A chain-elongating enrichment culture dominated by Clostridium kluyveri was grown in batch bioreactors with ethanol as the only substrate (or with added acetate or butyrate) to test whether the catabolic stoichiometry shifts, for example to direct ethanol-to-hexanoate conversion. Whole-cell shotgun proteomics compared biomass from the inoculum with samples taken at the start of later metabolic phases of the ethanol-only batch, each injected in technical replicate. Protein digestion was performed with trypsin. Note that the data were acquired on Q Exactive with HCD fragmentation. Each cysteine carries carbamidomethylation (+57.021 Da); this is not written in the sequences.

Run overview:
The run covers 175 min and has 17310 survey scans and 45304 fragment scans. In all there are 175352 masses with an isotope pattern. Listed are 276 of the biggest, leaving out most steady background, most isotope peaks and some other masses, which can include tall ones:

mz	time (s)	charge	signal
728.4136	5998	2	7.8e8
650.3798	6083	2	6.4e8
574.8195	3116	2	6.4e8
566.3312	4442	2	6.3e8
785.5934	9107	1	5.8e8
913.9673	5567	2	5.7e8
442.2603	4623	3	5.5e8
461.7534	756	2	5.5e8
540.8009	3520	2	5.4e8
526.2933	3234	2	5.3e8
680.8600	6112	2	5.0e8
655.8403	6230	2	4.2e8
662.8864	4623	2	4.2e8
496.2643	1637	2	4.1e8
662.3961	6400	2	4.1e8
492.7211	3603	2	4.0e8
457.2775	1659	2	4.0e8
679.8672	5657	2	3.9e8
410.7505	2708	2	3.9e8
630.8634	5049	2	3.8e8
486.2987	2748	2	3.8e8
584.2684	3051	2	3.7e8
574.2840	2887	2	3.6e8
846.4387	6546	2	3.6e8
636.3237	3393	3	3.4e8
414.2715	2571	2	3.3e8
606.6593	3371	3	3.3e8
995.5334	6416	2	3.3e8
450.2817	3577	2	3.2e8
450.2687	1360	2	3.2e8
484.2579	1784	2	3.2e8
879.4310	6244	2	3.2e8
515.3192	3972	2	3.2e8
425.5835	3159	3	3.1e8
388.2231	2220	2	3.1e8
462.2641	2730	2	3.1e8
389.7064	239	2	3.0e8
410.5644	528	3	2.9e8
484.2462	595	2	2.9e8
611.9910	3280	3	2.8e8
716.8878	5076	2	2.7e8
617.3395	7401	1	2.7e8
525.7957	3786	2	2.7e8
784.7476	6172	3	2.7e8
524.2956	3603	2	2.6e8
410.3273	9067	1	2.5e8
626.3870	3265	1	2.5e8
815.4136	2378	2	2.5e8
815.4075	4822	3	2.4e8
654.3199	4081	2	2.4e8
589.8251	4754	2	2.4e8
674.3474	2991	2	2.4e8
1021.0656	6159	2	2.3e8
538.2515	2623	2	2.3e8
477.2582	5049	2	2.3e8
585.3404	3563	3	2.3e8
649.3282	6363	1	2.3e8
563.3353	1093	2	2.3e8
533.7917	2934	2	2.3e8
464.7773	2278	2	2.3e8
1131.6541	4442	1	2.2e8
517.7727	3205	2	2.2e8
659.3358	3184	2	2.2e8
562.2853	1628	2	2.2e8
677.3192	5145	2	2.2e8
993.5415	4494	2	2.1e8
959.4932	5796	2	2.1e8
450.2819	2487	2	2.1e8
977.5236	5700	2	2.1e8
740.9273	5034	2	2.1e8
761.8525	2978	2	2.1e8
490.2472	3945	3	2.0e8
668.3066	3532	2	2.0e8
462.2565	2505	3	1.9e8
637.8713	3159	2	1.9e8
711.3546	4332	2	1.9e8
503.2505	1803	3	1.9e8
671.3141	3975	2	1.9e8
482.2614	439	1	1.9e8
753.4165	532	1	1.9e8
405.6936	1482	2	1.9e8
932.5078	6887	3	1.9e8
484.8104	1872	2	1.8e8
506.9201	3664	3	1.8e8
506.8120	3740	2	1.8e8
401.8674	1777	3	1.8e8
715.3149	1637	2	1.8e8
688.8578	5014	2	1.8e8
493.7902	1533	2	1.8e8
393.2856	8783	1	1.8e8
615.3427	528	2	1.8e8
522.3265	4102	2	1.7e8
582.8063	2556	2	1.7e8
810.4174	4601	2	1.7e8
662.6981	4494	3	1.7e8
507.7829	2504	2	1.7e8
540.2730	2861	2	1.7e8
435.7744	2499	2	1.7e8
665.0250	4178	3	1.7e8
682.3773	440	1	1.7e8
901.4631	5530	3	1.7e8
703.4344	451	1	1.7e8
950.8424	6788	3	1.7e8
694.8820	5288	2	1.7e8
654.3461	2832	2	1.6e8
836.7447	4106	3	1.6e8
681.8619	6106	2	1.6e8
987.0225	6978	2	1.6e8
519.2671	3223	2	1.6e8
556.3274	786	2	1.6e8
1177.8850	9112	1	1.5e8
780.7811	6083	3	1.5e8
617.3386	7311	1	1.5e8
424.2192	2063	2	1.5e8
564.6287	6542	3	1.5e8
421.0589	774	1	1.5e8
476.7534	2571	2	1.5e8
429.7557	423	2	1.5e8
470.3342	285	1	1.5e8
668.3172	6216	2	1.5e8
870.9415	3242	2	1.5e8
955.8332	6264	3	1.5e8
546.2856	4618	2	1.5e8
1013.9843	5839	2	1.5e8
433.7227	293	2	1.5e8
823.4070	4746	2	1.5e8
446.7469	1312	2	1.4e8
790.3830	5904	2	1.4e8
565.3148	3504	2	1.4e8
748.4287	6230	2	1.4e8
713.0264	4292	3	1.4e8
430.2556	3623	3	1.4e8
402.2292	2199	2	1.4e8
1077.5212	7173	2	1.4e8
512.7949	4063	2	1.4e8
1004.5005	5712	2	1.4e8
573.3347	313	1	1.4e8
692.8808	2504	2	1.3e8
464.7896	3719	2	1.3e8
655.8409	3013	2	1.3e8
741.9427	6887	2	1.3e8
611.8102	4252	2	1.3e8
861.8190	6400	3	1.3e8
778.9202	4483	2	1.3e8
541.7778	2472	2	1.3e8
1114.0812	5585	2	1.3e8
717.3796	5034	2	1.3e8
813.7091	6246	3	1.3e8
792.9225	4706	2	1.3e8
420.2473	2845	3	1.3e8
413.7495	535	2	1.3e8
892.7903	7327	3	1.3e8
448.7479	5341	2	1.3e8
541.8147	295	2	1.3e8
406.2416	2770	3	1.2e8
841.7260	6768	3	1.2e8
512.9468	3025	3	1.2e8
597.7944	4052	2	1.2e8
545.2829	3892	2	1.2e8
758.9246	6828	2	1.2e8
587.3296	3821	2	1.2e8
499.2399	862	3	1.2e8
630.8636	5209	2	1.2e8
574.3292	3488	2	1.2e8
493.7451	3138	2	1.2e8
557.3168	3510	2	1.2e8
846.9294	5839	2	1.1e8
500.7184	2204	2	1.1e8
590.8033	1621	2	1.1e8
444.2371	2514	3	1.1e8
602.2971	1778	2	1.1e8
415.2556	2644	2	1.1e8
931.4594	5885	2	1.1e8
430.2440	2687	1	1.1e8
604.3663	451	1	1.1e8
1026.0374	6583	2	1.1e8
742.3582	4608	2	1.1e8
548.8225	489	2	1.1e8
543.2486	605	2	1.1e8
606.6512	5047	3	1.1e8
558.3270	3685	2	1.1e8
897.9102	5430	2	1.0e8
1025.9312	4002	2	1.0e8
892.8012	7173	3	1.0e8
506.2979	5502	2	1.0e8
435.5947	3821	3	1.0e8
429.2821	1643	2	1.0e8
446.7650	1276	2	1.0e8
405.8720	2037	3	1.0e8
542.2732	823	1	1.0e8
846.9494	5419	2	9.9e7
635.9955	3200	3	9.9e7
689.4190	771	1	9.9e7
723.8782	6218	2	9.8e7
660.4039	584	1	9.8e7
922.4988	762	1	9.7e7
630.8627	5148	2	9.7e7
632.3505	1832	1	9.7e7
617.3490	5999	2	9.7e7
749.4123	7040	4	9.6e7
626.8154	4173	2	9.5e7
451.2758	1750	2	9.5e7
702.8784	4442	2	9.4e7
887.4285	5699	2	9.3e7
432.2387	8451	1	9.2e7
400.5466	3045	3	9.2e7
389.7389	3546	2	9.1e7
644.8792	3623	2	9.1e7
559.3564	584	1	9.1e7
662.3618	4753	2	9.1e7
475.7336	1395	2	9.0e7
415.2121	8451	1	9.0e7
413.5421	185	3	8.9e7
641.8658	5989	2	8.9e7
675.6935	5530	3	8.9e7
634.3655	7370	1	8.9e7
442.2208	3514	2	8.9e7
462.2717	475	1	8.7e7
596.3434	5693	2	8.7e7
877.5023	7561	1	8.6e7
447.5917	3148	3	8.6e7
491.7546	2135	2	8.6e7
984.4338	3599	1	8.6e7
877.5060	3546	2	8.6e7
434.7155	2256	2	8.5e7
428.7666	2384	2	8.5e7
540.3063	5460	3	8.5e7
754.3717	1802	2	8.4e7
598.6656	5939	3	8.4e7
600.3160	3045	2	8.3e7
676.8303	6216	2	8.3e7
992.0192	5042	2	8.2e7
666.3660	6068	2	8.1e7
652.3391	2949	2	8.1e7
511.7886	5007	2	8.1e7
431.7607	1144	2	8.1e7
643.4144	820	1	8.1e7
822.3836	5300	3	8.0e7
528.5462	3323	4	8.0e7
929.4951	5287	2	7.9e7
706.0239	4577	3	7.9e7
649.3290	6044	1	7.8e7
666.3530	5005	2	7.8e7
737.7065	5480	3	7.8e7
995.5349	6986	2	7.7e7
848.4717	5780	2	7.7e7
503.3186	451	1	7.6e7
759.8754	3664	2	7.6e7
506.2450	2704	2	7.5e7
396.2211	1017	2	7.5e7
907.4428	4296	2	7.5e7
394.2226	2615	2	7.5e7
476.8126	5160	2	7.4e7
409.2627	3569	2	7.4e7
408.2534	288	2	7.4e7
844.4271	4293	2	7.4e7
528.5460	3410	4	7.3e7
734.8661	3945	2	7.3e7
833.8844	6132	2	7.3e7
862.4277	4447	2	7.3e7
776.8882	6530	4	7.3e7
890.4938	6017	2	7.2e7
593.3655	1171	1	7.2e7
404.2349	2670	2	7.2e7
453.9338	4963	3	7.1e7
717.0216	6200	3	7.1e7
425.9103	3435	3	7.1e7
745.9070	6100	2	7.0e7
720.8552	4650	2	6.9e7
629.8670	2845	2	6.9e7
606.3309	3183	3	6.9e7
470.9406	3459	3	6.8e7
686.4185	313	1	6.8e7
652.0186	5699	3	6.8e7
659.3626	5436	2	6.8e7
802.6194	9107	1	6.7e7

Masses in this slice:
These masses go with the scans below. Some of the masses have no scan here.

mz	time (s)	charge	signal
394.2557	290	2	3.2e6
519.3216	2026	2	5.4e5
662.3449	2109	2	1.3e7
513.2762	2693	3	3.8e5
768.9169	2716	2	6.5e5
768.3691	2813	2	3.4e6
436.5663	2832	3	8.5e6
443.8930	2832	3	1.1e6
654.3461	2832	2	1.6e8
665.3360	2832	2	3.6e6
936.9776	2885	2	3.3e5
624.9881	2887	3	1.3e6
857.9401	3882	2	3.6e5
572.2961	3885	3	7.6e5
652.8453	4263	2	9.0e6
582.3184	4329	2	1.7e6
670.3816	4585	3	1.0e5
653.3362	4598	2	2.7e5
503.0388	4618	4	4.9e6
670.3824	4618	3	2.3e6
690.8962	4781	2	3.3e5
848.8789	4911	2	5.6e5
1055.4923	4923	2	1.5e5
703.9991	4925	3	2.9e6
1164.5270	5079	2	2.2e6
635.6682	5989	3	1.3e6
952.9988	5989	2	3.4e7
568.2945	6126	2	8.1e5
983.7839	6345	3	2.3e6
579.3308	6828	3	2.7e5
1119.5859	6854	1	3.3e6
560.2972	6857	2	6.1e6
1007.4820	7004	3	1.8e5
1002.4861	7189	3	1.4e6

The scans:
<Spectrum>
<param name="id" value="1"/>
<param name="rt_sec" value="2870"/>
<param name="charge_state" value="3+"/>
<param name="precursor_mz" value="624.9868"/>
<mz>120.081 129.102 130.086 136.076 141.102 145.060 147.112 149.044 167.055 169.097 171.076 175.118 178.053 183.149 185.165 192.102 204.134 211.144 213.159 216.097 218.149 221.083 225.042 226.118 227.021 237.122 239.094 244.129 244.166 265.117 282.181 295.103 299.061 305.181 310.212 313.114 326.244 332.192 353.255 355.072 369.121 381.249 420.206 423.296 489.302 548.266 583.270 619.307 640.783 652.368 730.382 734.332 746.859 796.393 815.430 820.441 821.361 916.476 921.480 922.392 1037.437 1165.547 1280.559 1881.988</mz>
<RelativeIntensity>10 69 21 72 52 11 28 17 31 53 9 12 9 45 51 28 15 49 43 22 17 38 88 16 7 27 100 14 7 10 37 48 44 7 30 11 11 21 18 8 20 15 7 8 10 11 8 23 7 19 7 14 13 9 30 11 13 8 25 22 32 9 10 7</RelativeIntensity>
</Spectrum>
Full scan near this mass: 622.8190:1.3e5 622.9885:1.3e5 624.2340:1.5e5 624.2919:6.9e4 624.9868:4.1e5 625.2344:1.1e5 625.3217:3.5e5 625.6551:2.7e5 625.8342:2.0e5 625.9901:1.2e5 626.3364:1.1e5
Possible identities:
1. APLVLVDKDTSDATDNAK [0.99]
Marked peaks:
* 147.11 = y1
* 218.15 = y2
* 332.19 = y3
* 548.27 = y5
* 619.31 = y6
* 734.33 = y7
* 821.36 = y8
* 1037.44 = y10
* 583.27 = y11++
* 1280.56 = y12
* 640.78 = y12++
* 746.86 = y14++
* 796.39 = y15++
* 169.10 = b2
* 282.18 = b3
* 381.25 = b4
* 129.10 = y1-H2O
* 130.09 = y1-NH3
* 141.10 = a2
* 353.26 = a4
* 310.21 = int(PLV)
* 326.24 = int(LVL)
* 423.30 = int(PLVL)

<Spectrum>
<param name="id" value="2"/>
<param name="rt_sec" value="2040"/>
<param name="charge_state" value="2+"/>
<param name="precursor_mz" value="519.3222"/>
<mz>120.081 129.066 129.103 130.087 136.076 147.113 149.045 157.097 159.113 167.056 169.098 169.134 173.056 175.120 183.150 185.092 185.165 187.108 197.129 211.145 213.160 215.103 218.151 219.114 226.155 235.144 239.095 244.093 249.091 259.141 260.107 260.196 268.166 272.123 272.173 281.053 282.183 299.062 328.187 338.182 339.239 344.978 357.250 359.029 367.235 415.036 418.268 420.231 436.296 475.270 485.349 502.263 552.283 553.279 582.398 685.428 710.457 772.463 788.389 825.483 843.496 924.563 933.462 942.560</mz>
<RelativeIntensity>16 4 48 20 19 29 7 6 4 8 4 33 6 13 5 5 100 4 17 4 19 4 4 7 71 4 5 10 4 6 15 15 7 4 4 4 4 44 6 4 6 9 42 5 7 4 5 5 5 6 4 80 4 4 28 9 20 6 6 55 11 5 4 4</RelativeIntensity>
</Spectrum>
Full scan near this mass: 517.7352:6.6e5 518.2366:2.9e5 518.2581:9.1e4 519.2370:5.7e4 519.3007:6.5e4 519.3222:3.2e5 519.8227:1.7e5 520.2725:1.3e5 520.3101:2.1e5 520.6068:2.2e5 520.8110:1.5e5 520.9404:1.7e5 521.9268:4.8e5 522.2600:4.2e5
Possible identities:
1. LVDGAPKPLK [0.99]
Marked peaks:
* 147.11 = y1
* 260.20 = y2
* 357.25 = y3
* 485.35 = y4
* 582.40 = y5
* 710.46 = y7
* 825.48 = y8
* 213.16 = b2
* 328.19 = b3
* 129.10 = y1-H2O
* 130.09 = y1-NH3
* 339.24 = y3-H2O
* 185.17 = a2
* 244.09 = int(DGA)
* 272.12 = int(VDG)

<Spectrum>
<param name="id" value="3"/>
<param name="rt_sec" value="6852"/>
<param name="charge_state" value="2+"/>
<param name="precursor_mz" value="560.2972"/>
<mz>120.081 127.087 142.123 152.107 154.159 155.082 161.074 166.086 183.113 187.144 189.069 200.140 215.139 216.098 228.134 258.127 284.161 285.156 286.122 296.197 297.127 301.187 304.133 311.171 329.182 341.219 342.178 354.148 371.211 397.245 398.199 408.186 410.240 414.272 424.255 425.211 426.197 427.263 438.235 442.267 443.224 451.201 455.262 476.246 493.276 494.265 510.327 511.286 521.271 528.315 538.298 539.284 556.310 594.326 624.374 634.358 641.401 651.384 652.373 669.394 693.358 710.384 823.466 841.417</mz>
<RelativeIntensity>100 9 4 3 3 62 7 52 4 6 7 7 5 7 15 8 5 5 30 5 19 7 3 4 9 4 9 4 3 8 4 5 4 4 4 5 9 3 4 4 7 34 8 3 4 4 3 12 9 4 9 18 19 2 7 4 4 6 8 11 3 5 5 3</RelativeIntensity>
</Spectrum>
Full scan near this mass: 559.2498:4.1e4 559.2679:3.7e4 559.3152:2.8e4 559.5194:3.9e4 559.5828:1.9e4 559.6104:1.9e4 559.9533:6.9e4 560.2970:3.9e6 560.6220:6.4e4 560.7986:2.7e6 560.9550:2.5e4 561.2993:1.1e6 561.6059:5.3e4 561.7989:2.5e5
Possible identities:
1. LTGGLNIPGMF [0.99]
Marked peaks:
* 166.09 = y1
* 297.13 = y2
* 354.15 = y3
* 451.20 = y4
* 215.14 = b2
* 329.18 = b4
* 442.27 = b5
* 556.31 = b6
* 669.39 = b7
* 823.47 = b9
* 311.17 = b4-H2O
* 424.26 = b5-H2O
* 538.30 = b6-H2O
* 539.28 = b6-NH3
* 651.38 = b7-H2O
* 652.37 = b7-NH3
* 187.14 = a2
* 301.19 = a4
* 414.27 = a5
* 528.32 = a6
* 641.40 = a7
* 127.09 = int(PG-CO)
* 155.08 = int(PG)
* 161.07 = int(GM-CO)
* 189.07 = int(GM)
* 200.14 = int(LN-CO)
* 216.10 = int(TGG)
* 228.13 = int(LN)
* 285.16 = int(GLN)
* 286.12 = int(PGM)
* 341.22 = int(LNI)
* 342.18 = int(GGLN)
* 120.08 = immonium F

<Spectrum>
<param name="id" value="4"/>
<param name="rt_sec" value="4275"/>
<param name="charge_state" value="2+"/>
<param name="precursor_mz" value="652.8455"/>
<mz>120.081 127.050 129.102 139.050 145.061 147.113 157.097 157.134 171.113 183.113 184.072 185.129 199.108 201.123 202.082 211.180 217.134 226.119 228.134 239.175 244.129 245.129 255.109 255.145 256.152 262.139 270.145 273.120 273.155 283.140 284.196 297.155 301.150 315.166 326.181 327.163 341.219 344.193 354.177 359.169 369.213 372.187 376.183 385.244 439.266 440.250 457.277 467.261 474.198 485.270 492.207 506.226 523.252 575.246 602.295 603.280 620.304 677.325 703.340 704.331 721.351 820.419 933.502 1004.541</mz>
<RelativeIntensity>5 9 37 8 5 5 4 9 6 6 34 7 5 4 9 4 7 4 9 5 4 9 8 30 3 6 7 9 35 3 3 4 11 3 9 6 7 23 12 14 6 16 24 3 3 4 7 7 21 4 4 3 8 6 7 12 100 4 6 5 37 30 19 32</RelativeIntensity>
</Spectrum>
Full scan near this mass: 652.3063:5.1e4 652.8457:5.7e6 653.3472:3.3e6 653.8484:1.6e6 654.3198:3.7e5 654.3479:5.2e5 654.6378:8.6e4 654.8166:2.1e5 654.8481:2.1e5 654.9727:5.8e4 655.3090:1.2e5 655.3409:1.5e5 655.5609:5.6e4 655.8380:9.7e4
Possible identities:
1. GSGVAIVTPFNDK [0.99]
Marked peaks:
* 147.11 = y1
* 262.14 = y2
* 376.18 = y3
* 523.25 = y4
* 620.30 = y5
* 721.35 = y6
* 820.42 = y7
* 933.50 = y8
* 1004.54 = y9
* 145.06 = b2
* 202.08 = b3
* 301.15 = b4
* 372.19 = b5
* 485.27 = b6
* 129.10 = y1-H2O
* 244.13 = y2-H2O
* 506.23 = y4-NH3
* 602.30 = y5-H2O
* 603.28 = y5-NH3
* 703.34 = y6-H2O
* 704.33 = y6-NH3
* 127.05 = b2-H2O
* 184.07 = b3-H2O
* 283.14 = b4-H2O
* 354.18 = b5-H2O
* 273.16 = a4
* 344.19 = a5
* 457.28 = a6
* 157.10 = int(GV)
* 157.13 = int(AI-CO)
* 171.11 = int(VA)
* 183.11 = int(VT-H2O)
* 185.13 = int(AI)
* 199.11 = int(TP)
* 201.12 = int(VT)
* 217.13 = int(PF-CO)
* 228.13 = int(GVA)
* 245.13 = int(PF)
* 284.20 = int(VAI)
* 315.17 = int(SGVA)
* 341.22 = int(GVAI)
* 359.17 = int(PFN)
* 385.24 = int(AIVT)
* 474.20 = int(PFND)
* 120.08 = immonium F

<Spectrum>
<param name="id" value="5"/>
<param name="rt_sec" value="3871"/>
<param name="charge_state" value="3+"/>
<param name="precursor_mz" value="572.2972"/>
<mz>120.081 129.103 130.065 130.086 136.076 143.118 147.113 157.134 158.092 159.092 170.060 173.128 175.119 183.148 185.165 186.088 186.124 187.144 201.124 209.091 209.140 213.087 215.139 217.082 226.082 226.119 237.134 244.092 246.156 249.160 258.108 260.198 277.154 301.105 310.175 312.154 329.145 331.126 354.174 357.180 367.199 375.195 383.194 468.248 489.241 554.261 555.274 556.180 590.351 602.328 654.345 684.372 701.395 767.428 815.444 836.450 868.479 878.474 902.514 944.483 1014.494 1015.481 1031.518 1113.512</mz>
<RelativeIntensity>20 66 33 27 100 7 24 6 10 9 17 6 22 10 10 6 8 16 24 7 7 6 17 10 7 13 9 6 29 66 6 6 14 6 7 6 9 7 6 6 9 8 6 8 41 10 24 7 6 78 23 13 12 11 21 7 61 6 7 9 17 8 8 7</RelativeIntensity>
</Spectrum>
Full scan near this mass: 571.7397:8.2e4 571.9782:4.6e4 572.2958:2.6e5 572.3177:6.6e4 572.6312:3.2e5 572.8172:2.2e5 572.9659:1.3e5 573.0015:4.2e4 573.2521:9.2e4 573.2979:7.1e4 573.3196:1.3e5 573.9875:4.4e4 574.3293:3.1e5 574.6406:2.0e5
Possible identities:
1. NKAEQISENVLNEAR [0.98]
Marked peaks:
* 175.12 = y1
* 246.16 = y2
* 375.20 = y3
* 489.24 = y4
* 602.33 = y5
* 701.40 = y6
* 815.44 = y7
* 944.48 = y8
* 1031.52 = y9
* 684.37 = b6
* 1014.49 = b9
* 158.09 = y1-NH3
* 226.12 = b2-NH3
* 554.26 = b5-NH3
* 329.15 = int(AEQ)
* 331.13 = int(SEN)
* 357.18 = int(LNE)
Probably mixed in: YITLVSTGYK [z=2] - y1 147.11, b2 277.15, y2 310.18, y3 367.20, y4 468.25, y6 654.35, y7 767.43, y8 868.48

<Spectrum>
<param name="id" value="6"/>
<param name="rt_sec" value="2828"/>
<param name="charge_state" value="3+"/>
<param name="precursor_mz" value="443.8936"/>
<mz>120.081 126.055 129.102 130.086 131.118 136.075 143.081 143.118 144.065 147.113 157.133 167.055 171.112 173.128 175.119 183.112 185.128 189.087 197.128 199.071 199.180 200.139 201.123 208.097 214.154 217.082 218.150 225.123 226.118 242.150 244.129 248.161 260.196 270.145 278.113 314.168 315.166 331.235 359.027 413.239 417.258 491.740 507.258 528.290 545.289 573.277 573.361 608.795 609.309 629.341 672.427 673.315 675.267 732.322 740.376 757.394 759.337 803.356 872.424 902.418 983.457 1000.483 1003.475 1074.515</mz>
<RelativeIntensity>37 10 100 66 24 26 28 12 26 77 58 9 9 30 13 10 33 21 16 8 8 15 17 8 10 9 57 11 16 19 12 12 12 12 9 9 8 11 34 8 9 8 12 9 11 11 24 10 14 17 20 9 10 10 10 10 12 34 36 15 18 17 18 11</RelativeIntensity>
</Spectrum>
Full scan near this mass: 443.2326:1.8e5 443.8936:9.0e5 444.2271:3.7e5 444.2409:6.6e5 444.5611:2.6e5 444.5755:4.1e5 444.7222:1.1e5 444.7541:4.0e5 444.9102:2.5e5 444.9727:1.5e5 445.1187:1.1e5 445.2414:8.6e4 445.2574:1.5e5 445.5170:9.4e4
Possible identities:
1. LAAATVAMETTTK, carrying a sodium ion in place of a proton (+21.982 Da) at an undetermined site [0.90]
Marked peaks:
* 147.11 = y1
* 248.16 = y2
* 732.32 = y6
* 803.36 = y7
* 902.42 = y8
* 1003.48 = y9
* 1074.52 = y10
* 573.28 = y11++
* 608.80 = y12++
* 185.13 = b2
* 129.10 = y1-H2O
* 130.09 = y1-NH3
* 157.13 = a2
* 226.12 = int(AAT-H2O)
* 244.13 = int(AAT)
* 315.17 = int(AAAT)

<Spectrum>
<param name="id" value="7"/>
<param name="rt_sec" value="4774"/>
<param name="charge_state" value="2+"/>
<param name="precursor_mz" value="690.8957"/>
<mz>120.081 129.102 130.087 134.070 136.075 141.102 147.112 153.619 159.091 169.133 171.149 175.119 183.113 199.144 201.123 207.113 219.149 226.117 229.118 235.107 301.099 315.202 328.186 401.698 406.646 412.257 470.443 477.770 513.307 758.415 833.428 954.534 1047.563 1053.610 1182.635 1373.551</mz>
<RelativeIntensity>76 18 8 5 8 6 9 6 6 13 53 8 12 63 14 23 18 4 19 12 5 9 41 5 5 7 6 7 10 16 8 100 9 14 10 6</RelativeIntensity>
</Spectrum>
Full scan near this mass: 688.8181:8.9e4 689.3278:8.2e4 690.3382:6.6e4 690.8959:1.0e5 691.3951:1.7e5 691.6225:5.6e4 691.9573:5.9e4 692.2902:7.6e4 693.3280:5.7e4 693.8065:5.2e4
Possible identities:
1. VVEVPVGENIIGR [0.90]
Marked peaks:
* 175.12 = y1
* 758.42 = y7
* 954.53 = y9
* 477.77 = y9++
* 1053.61 = y10
* 1182.64 = y11
* 199.14 = b2
* 328.19 = b3
* 171.15 = a2
* 201.12 = int(VE-CO)
* 229.12 = int(VE)

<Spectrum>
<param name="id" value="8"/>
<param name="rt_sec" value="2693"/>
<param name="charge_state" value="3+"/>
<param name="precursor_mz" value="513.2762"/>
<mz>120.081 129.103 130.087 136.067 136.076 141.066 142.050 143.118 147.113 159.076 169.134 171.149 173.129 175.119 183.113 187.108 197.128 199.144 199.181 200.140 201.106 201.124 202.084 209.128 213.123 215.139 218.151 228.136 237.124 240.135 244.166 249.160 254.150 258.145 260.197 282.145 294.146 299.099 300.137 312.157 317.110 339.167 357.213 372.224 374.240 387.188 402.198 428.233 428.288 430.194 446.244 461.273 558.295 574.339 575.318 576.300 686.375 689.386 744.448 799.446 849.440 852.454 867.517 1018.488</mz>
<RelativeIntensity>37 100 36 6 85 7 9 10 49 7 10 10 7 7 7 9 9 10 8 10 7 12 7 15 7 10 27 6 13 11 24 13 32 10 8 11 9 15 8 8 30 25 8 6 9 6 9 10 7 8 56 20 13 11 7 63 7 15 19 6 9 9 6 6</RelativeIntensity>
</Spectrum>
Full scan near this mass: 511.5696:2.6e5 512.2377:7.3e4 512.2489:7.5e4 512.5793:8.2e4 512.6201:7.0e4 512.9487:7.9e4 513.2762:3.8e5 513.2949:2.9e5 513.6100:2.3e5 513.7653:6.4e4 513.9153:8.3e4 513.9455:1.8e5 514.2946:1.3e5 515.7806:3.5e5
Possible identities:
1. VKETVEYIN[Deamidated]SNIK [0.98]
Marked peaks:
* 147.11 = y1
* 260.20 = y2
* 374.24 = y3
* 461.27 = y4
* 576.30 = y5
* 689.39 = y6
* 852.45 = y7
* 357.21 = b3
* 686.38 = b6
* 849.44 = b7
* 129.10 = y1-H2O
* 130.09 = y1-NH3
* 558.30 = y5-H2O
* 299.10 = int(N[Deamidated]SN-H2O)
* 317.11 = int(N[Deamidated]SN)
* 430.19 = int(IN[Deamidated]SN)
* 136.08 = immonium Y

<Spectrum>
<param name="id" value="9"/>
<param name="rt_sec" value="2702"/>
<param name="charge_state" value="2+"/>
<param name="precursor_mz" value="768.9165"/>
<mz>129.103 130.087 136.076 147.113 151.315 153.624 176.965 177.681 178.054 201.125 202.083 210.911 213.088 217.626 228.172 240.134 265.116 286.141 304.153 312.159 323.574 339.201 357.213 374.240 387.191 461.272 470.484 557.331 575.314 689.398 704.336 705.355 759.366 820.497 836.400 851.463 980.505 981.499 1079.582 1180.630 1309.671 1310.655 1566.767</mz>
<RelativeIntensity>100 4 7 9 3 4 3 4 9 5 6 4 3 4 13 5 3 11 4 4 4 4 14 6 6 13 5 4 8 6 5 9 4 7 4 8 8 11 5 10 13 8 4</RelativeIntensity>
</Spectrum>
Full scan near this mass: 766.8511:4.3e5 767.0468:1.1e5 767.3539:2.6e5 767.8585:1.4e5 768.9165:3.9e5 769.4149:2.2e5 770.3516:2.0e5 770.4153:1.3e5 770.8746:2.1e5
Compared with scan 8, the neutral mass is about 0.99 Da lighter. Shared peaks include that scan's b3, y1, y3 and y4. Moved by the same mass: scan 8's y5 to 575.31, y7 to 851.46.
Possible identities:
1. VKETVEYINSNIK [0.99]
Marked peaks:
* 147.11 = y1
* 374.24 = y3
* 461.27 = y4
* 575.31 = y5
* 851.46 = y7
* 980.51 = y8
* 1079.58 = y9
* 1180.63 = y10
* 1309.67 = y11
* 228.17 = b2
* 357.21 = b3
* 557.33 = b5
* 129.10 = y1-H2O
* 130.09 = y1-NH3
* 339.20 = b3-H2O
* 136.08 = immonium Y

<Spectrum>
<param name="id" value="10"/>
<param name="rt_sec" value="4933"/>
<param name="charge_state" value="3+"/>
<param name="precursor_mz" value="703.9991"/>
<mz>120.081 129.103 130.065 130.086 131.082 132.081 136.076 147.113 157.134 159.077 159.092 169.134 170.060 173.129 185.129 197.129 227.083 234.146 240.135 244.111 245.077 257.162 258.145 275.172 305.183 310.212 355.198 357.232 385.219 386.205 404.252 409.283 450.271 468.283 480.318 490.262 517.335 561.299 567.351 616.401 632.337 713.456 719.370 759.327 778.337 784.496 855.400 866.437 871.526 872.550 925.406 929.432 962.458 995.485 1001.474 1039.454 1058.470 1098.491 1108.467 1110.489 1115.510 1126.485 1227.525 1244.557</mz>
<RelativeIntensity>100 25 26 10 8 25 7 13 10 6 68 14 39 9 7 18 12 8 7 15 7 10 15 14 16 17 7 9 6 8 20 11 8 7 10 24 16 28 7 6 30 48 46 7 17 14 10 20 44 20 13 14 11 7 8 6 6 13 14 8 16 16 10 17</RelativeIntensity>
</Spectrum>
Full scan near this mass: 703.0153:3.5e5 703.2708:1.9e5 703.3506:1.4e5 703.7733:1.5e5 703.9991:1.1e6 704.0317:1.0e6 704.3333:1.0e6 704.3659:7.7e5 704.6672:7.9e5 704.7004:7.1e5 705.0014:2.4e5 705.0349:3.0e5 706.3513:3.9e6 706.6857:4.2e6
Possible identities:
1. WGLTREEQDEFSAASQQK [0.99]
Marked peaks:
* 147.11 = y1
* 275.17 = y2
* 490.26 = y4
* 561.30 = y5
* 632.34 = y6
* 719.37 = y7
* 866.44 = y8
* 995.49 = y9
* 962.46 = y17++
* 244.11 = b2
* 1115.51 = b9
* 1244.56 = b10
* 129.10 = y1-H2O
* 130.09 = y1-NH3
* 257.16 = y2-H2O
* 258.15 = y2-NH3
* 385.22 = y3-H2O
* 386.21 = y3-NH3
* 855.40 = b7-NH3
* 1098.49 = b9-NH3
* 1227.53 = b10-NH3
* 131.08 = int(SA-CO)
* 159.08 = int(SA)
* 245.08 = int(DE)
* 120.08 = immonium F
* 159.09 = immonium W
Probably mixed in: KYDGENAFGGSISAPVIVASK [z=3] - y2 234.15, y3 305.18, y4 404.25, y5 517.34, y6 616.40, y7 713.46, b7 778.34, y8 784.50, y9 871.53, b8 925.41, b10 1039.45, b11 1126.49

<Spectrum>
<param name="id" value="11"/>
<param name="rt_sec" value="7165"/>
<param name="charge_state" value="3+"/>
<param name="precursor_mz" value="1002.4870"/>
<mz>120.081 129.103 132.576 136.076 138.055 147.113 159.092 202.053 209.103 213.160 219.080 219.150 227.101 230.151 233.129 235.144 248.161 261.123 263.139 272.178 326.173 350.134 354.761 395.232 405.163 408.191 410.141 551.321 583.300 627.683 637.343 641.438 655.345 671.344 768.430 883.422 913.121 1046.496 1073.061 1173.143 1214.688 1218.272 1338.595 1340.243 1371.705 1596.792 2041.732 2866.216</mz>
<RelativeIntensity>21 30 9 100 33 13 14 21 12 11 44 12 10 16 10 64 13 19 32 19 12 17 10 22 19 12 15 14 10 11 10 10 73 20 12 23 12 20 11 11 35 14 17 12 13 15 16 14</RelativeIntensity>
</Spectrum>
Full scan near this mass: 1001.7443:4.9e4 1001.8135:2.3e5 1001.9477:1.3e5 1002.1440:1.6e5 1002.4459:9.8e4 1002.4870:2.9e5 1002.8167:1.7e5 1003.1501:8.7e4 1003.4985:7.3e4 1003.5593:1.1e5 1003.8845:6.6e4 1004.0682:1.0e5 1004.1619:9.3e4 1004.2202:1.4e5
Possible identities:
1. VYMDYAATTYTKPEVLEEMIPYFTK as its M+2 isotope [0.90]
Marked peaks:
* 147.11 = y1
* 248.16 = y2
* 395.23 = y3
* 655.35 = y5
* 768.43 = y6
* 263.14 = b2
* 129.10 = y1-H2O
* 230.15 = y2-H2O
* 235.14 = a2
* 326.17 = int(PEV)
* 350.13 = int(DYA)
* 408.19 = int(PYF)
* 410.14 = int(YMD)
* 120.08 = immonium F
* 136.08 = immonium Y

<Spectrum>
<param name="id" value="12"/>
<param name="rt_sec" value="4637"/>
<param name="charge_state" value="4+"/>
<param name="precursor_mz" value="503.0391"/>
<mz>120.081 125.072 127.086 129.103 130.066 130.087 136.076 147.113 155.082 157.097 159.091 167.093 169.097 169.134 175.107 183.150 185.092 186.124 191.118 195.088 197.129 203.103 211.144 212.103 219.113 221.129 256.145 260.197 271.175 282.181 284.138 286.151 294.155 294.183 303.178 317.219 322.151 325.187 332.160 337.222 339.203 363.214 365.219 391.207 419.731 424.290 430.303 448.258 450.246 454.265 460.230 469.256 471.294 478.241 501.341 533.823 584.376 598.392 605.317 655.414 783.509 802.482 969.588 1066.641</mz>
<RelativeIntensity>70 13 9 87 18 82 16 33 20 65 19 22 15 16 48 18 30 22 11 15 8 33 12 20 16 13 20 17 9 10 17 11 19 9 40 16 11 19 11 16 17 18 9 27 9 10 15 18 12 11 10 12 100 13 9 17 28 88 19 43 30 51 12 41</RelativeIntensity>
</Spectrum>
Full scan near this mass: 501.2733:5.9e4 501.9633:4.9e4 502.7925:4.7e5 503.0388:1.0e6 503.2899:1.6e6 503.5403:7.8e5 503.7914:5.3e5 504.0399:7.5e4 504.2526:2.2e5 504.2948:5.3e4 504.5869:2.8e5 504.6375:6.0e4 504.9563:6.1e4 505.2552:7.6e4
Possible identities:
1. SPVGHPGPLTPWGKPALGLK [0.99]
Marked peaks:
* 147.11 = y1
* 260.20 = y2
* 317.22 = y3
* 430.30 = y4
* 501.34 = y5
* 598.39 = y6
* 783.51 = y8
* 969.59 = y9
* 1066.64 = y10
* 533.82 = y10++
* 185.09 = b2
* 478.24 = b5
* 129.10 = y1-H2O
* 130.09 = y1-NH3
* 460.23 = b5-H2O
* 157.10 = a2
* 450.25 = a5
* 282.18 = int(PAL)
* 294.16 = int(VGH)
* 339.20 = int(PALG)
* 365.22 = int(PGPL)
* 391.21 = int(PVGH)
* 469.26 = int(PWGK)
* 159.09 = immonium W

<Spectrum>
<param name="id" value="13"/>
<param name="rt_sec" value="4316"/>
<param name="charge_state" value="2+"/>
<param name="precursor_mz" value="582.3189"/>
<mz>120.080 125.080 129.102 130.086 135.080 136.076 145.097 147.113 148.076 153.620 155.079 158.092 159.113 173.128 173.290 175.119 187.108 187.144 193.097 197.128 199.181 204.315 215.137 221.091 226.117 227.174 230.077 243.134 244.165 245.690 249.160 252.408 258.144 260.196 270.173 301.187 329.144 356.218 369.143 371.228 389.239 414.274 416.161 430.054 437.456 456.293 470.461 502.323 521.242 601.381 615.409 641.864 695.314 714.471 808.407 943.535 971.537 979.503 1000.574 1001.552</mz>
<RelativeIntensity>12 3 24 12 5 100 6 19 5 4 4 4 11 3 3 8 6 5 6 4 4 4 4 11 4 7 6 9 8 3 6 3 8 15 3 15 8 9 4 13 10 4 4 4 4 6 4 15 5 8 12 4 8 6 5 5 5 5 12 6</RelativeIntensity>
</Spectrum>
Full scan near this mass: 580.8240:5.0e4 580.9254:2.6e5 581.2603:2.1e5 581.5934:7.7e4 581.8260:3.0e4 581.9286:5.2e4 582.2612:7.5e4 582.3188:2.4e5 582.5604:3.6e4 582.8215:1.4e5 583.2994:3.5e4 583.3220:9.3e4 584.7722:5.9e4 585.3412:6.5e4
Possible identities:
1. YGNDVIIELK [0.99]
Marked peaks:
* 147.11 = y1
* 260.20 = y2
* 389.24 = y3
* 502.32 = y4
* 615.41 = y5
* 714.47 = y6
* 943.54 = y8
* 1000.57 = y9
* 221.09 = b2
* 129.10 = y1-H2O
* 130.09 = y1-NH3
* 371.23 = y3-H2O
* 193.10 = a2
* 199.18 = int(II-CO)
* 215.14 = int(IE-CO)
* 227.17 = int(II)
* 230.08 = int(ND)
* 243.13 = int(IE)
* 329.14 = int(NDV)
* 356.22 = int(IIE)
* 136.08 = immonium Y

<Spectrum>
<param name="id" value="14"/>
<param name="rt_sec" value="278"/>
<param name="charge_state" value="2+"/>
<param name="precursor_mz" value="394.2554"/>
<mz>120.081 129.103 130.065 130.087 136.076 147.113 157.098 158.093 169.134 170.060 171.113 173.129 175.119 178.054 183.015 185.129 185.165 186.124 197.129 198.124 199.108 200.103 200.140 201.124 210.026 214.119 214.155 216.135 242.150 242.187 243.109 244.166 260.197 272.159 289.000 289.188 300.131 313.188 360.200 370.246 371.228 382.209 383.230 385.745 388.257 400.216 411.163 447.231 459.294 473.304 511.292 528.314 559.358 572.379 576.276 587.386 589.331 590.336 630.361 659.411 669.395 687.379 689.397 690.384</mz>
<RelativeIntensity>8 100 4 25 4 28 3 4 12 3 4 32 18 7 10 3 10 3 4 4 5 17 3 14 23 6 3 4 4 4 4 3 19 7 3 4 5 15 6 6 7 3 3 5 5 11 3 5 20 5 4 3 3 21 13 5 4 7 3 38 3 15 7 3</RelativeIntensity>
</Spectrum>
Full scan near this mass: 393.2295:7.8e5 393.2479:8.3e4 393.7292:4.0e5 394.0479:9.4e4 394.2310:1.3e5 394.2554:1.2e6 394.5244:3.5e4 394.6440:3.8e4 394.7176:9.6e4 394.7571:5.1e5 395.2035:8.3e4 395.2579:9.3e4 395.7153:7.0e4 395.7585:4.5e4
Possible identities:
1. KSIAQIK [0.99]
Marked peaks:
* 147.11 = y1
* 260.20 = y2
* 388.26 = y3
* 459.29 = y4
* 572.38 = y5
* 659.41 = y6
* 216.14 = b2
* 528.31 = b5
* 129.10 = y1-H2O
* 130.09 = y1-NH3
* 242.19 = y2-H2O
* 370.25 = y3-H2O
* 371.23 = y3-NH3
* 198.12 = b2-H2O
* 199.11 = b2-NH3
* 383.23 = b4-NH3
* 511.29 = b5-NH3
* 385.75 = parent-NH3++
* 272.16 = int(SIA)
* 313.19 = int(IAQ)

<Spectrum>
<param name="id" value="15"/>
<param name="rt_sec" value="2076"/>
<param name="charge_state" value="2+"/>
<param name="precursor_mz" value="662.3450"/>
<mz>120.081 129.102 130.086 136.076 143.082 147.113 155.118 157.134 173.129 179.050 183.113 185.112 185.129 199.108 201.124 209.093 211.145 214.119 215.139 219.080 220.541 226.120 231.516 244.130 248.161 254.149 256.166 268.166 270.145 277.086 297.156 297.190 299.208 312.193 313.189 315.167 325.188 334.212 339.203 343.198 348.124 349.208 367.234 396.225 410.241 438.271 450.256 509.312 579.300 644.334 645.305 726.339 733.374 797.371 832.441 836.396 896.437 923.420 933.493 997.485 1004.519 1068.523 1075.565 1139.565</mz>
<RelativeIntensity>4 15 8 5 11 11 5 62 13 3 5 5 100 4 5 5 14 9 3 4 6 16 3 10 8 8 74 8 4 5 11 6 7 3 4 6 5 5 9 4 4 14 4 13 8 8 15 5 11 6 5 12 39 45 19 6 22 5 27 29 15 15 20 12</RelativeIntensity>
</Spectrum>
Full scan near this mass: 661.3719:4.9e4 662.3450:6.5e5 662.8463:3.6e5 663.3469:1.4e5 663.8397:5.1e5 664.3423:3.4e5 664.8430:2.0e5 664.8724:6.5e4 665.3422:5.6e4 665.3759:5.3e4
Relative to scan 6, this peptide measures about 5.98 Da lighter. The peaks in common include scan 6's b2, y1 and y2. Moved by the same mass: that scan's y6 to 726.34, y7 to 797.37, y8 to 896.44, y9 to 997.49, y10 to 1068.52.
Possible identities:
1. LAAATVAM[Oxidation]ETTTK [0.99]
Marked peaks:
* 147.11 = y1
* 248.16 = y2
* 349.21 = y3
* 450.26 = y4
* 579.30 = y5
* 726.34 = y6
* 797.37 = y7
* 896.44 = y8
* 997.49 = y9
* 1068.52 = y10
* 1139.57 = y11
* 185.13 = b2
* 256.17 = b3
* 129.10 = y1-H2O
* 130.09 = y1-NH3
* 733.37 = y7-CH4SO
* 832.44 = y8-CH4SO
* 933.49 = y9-CH4SO
* 1075.57 = y11-CH4SO
* 410.24 = b5-H2O
* 509.31 = b6-H2O
* 157.13 = a2
* 143.08 = int(AA)
* 173.13 = int(TV-CO)
* 183.11 = int(TV-H2O)
* 201.12 = int(TV)
* 214.12 = int(AAA)
* 219.08 = int(AM[Oxidation])
* 226.12 = int(AAT-H2O)
* 244.13 = int(AAT)
* 277.09 = int(M[Oxidation]E)
* 315.17 = int(AAAT)
* 343.20 = int(AATV)
* 348.12 = int(AM[Oxidation]E)

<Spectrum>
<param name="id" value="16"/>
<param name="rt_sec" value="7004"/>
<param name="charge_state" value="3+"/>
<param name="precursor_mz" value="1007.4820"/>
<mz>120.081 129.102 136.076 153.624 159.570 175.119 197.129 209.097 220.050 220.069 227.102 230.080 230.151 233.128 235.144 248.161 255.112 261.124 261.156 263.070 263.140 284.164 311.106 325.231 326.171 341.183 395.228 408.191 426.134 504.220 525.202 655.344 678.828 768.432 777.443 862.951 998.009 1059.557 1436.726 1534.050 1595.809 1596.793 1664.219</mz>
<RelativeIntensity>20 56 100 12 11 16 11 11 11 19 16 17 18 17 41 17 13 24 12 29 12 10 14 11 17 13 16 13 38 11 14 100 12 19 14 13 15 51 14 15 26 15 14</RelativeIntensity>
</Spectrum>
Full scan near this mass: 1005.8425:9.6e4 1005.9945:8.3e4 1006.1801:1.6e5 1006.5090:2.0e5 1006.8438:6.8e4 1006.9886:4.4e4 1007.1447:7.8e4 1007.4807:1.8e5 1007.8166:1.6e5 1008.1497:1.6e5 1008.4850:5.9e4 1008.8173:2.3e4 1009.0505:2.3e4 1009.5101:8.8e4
Possible identities:
1. VYM[Oxidation]DYAATTYTKPEVLEEMIPYFTK as its M+1 isotope [0.90]
Marked peaks:
* 248.16 = y2
* 395.23 = y3
* 655.34 = y5
* 768.43 = y6
* 1595.81 = y13
* 263.14 = b2
* 525.20 = b4
* 129.10 = y1-H2O
* 230.15 = y2-H2O
* 235.14 = a2
* 227.10 = int(PE)
* 233.13 = int(PY-CO)
* 261.12 = int(PY)
* 263.07 = int(M[Oxidation]D)
* 311.11 = int(YM[Oxidation])
* 326.17 = int(PEV)
* 408.19 = int(PYF)
* 426.13 = int(YM[Oxidation]D)
* 120.08 = immonium F
* 136.08 = immonium Y

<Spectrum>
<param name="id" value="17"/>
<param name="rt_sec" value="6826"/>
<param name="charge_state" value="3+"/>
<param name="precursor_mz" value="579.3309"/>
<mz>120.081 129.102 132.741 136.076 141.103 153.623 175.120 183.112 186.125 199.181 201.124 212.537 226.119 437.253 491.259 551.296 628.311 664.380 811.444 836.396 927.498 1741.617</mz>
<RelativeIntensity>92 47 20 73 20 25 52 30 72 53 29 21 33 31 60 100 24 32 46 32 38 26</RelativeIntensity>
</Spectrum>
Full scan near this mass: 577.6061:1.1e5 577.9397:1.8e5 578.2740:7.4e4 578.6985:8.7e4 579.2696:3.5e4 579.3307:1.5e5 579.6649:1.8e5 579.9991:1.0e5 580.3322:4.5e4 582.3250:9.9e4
Possible identities:
1. IIDKNLLDFLNVYR [0.90]
Marked peaks:
* 175.12 = y1
* 437.25 = y3
* 551.30 = y4
* 664.38 = y5
* 811.44 = y6
* 199.18 = a2
* 120.08 = immonium F
* 136.08 = immonium Y

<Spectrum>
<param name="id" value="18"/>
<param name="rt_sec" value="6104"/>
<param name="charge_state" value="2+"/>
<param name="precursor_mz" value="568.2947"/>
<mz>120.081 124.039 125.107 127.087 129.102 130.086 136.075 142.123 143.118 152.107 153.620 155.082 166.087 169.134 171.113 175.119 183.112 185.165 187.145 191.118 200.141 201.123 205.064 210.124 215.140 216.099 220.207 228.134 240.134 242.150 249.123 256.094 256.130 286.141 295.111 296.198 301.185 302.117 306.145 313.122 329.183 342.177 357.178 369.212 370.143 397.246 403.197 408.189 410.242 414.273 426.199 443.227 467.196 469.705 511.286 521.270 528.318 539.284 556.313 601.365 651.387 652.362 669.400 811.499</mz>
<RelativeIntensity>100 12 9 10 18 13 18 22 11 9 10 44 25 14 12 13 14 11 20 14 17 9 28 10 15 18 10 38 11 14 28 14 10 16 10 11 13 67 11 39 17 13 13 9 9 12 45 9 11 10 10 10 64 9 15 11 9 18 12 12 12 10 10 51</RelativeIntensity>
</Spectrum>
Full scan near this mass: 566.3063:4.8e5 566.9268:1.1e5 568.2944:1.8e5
Relative to scan 3, the neutral mass is about 16.00 Da heavier. The peaks in common include that scan's b2, b4, b6, b7 and y1. Moved by the same mass: that scan's y2 to 313.12, y3 to 370.14, y4 to 467.20.
Possible identities:
1. LTGGLNIPGM[Oxidation]F [0.99]
Marked peaks:
* 166.09 = y1
* 313.12 = y2
* 370.14 = y3
* 467.20 = y4
* 215.14 = b2
* 329.18 = b4
* 556.31 = b6
* 669.40 = b7
* 249.12 = y2-CH4SO
* 295.11 = y2-H2O
* 306.15 = y3-CH4SO
* 403.20 = y4-CH4SO
* 539.28 = b6-NH3
* 651.39 = b7-H2O
* 652.36 = b7-NH3
* 187.15 = a2
* 301.19 = a4
* 528.32 = a6
* 216.10 = int(TGG)
* 228.13 = int(GGL)
* 302.12 = int(PGM[Oxidation])
* 342.18 = int(GGLN)
* 120.08 = immonium F

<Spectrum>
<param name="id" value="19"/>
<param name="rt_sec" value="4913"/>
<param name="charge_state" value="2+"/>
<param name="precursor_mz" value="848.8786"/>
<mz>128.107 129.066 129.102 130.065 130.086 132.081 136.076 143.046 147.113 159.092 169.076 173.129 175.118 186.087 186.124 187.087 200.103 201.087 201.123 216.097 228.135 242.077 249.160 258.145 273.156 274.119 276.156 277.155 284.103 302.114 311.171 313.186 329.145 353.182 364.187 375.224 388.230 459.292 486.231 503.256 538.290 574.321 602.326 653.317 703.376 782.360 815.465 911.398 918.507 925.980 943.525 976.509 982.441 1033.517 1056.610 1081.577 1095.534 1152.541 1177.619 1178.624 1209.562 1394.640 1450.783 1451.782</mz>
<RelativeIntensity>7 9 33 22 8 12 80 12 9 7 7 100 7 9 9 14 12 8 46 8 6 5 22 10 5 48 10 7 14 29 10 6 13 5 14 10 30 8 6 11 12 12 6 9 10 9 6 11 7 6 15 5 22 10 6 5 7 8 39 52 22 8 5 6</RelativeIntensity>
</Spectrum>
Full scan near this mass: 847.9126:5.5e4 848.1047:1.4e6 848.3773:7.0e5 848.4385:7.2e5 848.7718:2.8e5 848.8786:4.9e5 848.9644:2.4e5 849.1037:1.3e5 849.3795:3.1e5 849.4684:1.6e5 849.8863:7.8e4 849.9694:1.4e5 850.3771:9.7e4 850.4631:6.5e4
Possible identities:
1. DWGQGGLAEEDYVEK as its M+1 isotope [0.99]
Marked peaks:
* 147.11 = y1
* 276.16 = y2
* 375.22 = y3
* 538.29 = y4
* 653.32 = y5
* 782.36 = y6
* 911.40 = y7
* 982.44 = y8
* 1095.53 = y9
* 1152.54 = y10
* 1209.56 = y11
* 1394.64 = y13
* 302.11 = b2
* 129.10 = y1-H2O
* 130.09 = y1-NH3
* 258.15 = y2-H2O
* 284.10 = b2-H2O
* 274.12 = a2
* 228.14 = int(GGL)
* 136.08 = immonium Y
* 159.09 = immonium W

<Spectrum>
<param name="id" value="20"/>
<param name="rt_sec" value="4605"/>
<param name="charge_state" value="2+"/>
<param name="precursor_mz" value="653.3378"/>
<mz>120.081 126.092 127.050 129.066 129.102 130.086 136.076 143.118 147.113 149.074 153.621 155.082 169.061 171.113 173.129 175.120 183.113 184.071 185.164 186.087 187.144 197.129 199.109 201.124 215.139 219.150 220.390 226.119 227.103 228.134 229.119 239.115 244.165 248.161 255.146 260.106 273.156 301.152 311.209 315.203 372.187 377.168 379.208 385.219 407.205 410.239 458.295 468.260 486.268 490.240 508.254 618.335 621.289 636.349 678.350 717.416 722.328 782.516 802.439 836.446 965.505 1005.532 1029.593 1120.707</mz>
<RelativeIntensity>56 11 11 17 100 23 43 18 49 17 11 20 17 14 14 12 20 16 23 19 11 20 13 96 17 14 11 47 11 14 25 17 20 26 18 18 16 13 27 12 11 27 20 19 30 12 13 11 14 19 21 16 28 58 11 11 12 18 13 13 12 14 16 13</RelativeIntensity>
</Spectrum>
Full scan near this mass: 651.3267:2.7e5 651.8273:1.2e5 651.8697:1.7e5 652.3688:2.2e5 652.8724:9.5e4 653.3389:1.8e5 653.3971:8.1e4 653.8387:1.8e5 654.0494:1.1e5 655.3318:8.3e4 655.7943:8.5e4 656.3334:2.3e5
Compared with scan 4, the neutral mass is about 0.98 Da heavier. The peaks in common include scan 4's b4, b5 and y1. Moved by the same mass: scan 4's y3 to 377.17, y5 to 621.29, y6 to 722.33, y9 to 1005.53.
Possible identities:
1. GSGVAIVTPFN[Deamidated]DK [0.90]
Marked peaks:
* 147.11 = y1
* 377.17 = y3
* 621.29 = y5
* 722.33 = y6
* 1005.53 = y9
* 301.15 = b4
* 372.19 = b5
* 129.10 = y1-H2O
* 130.09 = y1-NH3
* 127.05 = b2-H2O
* 184.07 = b3-H2O
* 273.16 = a4
* 120.08 = immonium F

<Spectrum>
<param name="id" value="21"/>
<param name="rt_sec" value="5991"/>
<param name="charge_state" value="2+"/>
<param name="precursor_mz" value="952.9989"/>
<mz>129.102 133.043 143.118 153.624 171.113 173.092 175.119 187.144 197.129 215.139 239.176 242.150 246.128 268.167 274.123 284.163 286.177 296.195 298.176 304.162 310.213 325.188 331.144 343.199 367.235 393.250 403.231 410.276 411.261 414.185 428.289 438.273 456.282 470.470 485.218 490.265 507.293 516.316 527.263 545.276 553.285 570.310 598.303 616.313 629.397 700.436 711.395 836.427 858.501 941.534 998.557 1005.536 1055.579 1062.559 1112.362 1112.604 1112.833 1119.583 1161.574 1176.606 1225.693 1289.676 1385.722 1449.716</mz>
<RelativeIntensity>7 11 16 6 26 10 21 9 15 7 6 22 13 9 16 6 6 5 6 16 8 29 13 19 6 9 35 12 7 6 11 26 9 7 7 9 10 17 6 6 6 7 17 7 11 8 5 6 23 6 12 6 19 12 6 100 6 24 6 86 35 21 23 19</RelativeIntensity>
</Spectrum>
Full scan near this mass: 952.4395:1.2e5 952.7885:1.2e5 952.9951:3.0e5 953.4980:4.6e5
Possible identities:
1. GLATLCIGGGM[Oxidation]GTALIVER [0.99]
Marked peaks:
* 175.12 = y1
* 304.16 = y2
* 403.23 = y3
* 516.32 = y4
* 629.40 = y5
* 700.44 = y6
* 858.50 = y8
* 1005.54 = y9
* 1062.56 = y10
* 1119.58 = y11
* 1176.61 = y12
* 1449.72 = y14
* 171.11 = b2
* 242.15 = b3
* 343.20 = b4
* 456.28 = b5
* 616.31 = b6
* 998.56 = y10-CH4SO
* 1055.58 = y11-CH4SO
* 1112.60 = y12-CH4SO
* 1225.69 = y13-CH4SO
* 1385.72 = y14-CH4SO
* 325.19 = b4-H2O
* 438.27 = b5-H2O
* 598.30 = b6-H2O
* 143.12 = a2
* 428.29 = a5
* 173.09 = int(AT)
* 187.14 = int(TL-CO)
* 197.13 = int(TL-H2O)
* 215.14 = int(TL)
* 246.13 = int(LC-CO)
* 268.17 = int(LAT-H2O)
* 274.12 = int(LC)
* 286.18 = int(LAT)
* 331.14 = int(CIG)
* 133.04 = immonium C(cam)

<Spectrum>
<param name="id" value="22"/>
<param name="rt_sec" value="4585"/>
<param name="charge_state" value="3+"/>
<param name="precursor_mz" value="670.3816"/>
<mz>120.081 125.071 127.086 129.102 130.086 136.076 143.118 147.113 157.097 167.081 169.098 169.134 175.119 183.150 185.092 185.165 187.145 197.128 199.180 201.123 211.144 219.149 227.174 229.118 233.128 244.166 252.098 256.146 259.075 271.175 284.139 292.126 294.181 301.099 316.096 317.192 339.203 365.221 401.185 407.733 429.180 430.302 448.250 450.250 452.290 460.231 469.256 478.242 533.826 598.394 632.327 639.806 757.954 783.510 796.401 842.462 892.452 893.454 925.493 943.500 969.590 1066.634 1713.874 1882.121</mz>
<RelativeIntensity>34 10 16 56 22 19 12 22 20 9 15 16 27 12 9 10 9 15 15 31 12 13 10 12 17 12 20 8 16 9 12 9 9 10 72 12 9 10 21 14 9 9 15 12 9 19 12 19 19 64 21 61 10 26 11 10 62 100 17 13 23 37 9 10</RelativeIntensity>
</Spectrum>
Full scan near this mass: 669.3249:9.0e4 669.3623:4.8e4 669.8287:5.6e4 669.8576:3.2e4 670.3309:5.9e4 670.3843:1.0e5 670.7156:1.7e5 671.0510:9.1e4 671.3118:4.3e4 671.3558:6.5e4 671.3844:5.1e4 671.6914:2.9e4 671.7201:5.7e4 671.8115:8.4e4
The same neutral mass as scan 12, at another charge. Shared peaks include scan 12's b5, y1, y4, y6, y8, y9, y10 and y10++.
Possible identities:
1. SPVGHPGPLTPWGKPALGLK [0.99]
Marked peaks:
* 147.11 = y1
* 430.30 = y4
* 598.39 = y6
* 783.51 = y8
* 969.59 = y9
* 1066.63 = y10
* 533.83 = y10++
* 185.09 = b2
* 478.24 = b5
* 842.46 = b9
* 943.50 = b10
* 129.10 = y1-H2O
* 130.09 = y1-NH3
* 167.08 = b2-H2O
* 460.23 = b5-H2O
* 925.49 = b10-H2O
* 157.10 = a2
* 450.25 = a5
* 339.20 = int(PALG)
* 365.22 = int(PGPL)
* 452.29 = int(PALGL)
* 469.26 = int(PWGK)

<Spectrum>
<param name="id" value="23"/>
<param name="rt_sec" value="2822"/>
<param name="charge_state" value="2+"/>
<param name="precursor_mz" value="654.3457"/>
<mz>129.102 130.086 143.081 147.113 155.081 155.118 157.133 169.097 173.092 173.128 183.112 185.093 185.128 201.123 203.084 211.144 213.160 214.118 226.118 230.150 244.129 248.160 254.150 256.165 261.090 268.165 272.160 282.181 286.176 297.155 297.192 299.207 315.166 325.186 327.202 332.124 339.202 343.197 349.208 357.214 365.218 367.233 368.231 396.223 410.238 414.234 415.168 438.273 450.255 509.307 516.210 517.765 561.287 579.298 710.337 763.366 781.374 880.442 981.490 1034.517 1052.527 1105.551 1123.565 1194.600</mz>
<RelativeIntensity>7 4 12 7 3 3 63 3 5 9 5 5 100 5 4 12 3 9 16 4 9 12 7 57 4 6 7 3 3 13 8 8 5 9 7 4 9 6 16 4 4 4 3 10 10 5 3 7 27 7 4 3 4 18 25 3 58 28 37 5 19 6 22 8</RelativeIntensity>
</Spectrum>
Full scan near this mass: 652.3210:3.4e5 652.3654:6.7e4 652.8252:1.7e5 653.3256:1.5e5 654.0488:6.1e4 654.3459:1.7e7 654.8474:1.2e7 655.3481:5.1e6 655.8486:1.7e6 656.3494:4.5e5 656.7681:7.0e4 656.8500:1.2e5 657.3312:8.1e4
Against scan 15, this peptide measures about 16.00 Da lighter. Recurring here: scan 15's b2, b3, y1, y2, y3, y4 and y5. Shifted by that mass: scan 15's y6 to 710.34, y7 to 781.37, y8 to 880.44, y9 to 981.49, y10 to 1052.53.
Possible identities:
1. LAAATVAMETTTK [0.99]
Marked peaks:
* 147.11 = y1
* 248.16 = y2
* 349.21 = y3
* 450.26 = y4
* 579.30 = y5
* 710.34 = y6
* 781.37 = y7
* 880.44 = y8
* 981.49 = y9
* 1052.53 = y10
* 1123.57 = y11
* 1194.60 = y12
* 185.13 = b2
* 256.17 = b3
* 327.20 = b4
* 129.10 = y1-H2O
* 130.09 = y1-NH3
* 230.15 = y2-H2O
* 561.29 = y5-H2O
* 763.37 = y7-H2O
* 1034.52 = y10-H2O
* 517.77 = y10-H2O++
* 1105.55 = y11-H2O
* 410.24 = b5-H2O
* 509.31 = b6-H2O
* 157.13 = a2
* 299.21 = a4
* 143.08 = int(AA)
* 155.08 = int(AT-H2O)
* 173.09 = int(AT)
* 173.13 = int(TV-CO)
* 183.11 = int(TV-H2O)
* 201.12 = int(TV)
* 203.08 = int(AM)
* 214.12 = int(AAA)
* 226.12 = int(AAT-H2O)
* 244.13 = int(AAT)
* 254.15 = int(ATV-H2O)
* 261.09 = int(ME)
* 272.16 = int(ATV)
* 315.17 = int(AAAT)
* 332.12 = int(AME)
* 343.20 = int(AATV)

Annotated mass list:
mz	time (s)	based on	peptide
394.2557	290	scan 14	KSIAQIK
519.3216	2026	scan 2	LVDGAPKPLK
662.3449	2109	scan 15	LAAATVAM[Oxidation]ETTTK
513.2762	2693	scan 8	VKETVEYIN[Deamidated]SNIK
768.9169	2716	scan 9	VKETVEYINSNIK
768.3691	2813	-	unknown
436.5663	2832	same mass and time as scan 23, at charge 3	LAAATVAMETTTK
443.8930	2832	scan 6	LAAATVAMETTTK + a sodium ion in place of a proton (+21.982 Da) (site open)
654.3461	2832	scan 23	LAAATVAMETTTK
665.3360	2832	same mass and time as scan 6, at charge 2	LAAATVAMETTTK with a sodium ion in place of a proton (+21.982 Da) (unlocalised)
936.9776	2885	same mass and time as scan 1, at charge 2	APLVLVDKDTSDATDNAK
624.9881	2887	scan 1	APLVLVDKDTSDATDNAK
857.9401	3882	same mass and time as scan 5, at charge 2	NKAEQISENVLNEAR
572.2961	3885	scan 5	NKAEQISENVLNEAR
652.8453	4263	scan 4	GSGVAIVTPFNDK
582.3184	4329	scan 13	YGNDVIIELK
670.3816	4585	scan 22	SPVGHPGPLTPWGKPALGLK
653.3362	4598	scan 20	GSGVAIVTPFN[Deamidated]DK
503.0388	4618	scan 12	SPVGHPGPLTPWGKPALGLK
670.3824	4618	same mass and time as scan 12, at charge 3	SPVGHPGPLTPWGKPALGLK
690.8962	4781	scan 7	VVEVPVGENIIGR
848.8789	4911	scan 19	DWGQGGLAEEDYVEK as its M+1 isotope
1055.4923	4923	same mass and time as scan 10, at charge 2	WGLTREEQDEFSAASQQK
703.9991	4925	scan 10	WGLTREEQDEFSAASQQK
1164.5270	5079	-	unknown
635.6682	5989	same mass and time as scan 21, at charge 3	GLATLCIGGGM[Oxidation]GTALIVER
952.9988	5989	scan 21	GLATLCIGGGM[Oxidation]GTALIVER
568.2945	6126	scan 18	LTGGLNIPGM[Oxidation]F
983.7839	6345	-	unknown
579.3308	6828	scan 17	IIDKNLLDFLNVYR
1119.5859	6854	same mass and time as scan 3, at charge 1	LTGGLNIPGMF
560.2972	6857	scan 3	LTGGLNIPGMF
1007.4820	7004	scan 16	VYM[Oxidation]DYAATTYTKPEVLEEMIPYFTK as its M+1 isotope
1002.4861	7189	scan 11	VYMDYAATTYTKPEVLEEMIPYFTK as its M+2 isotope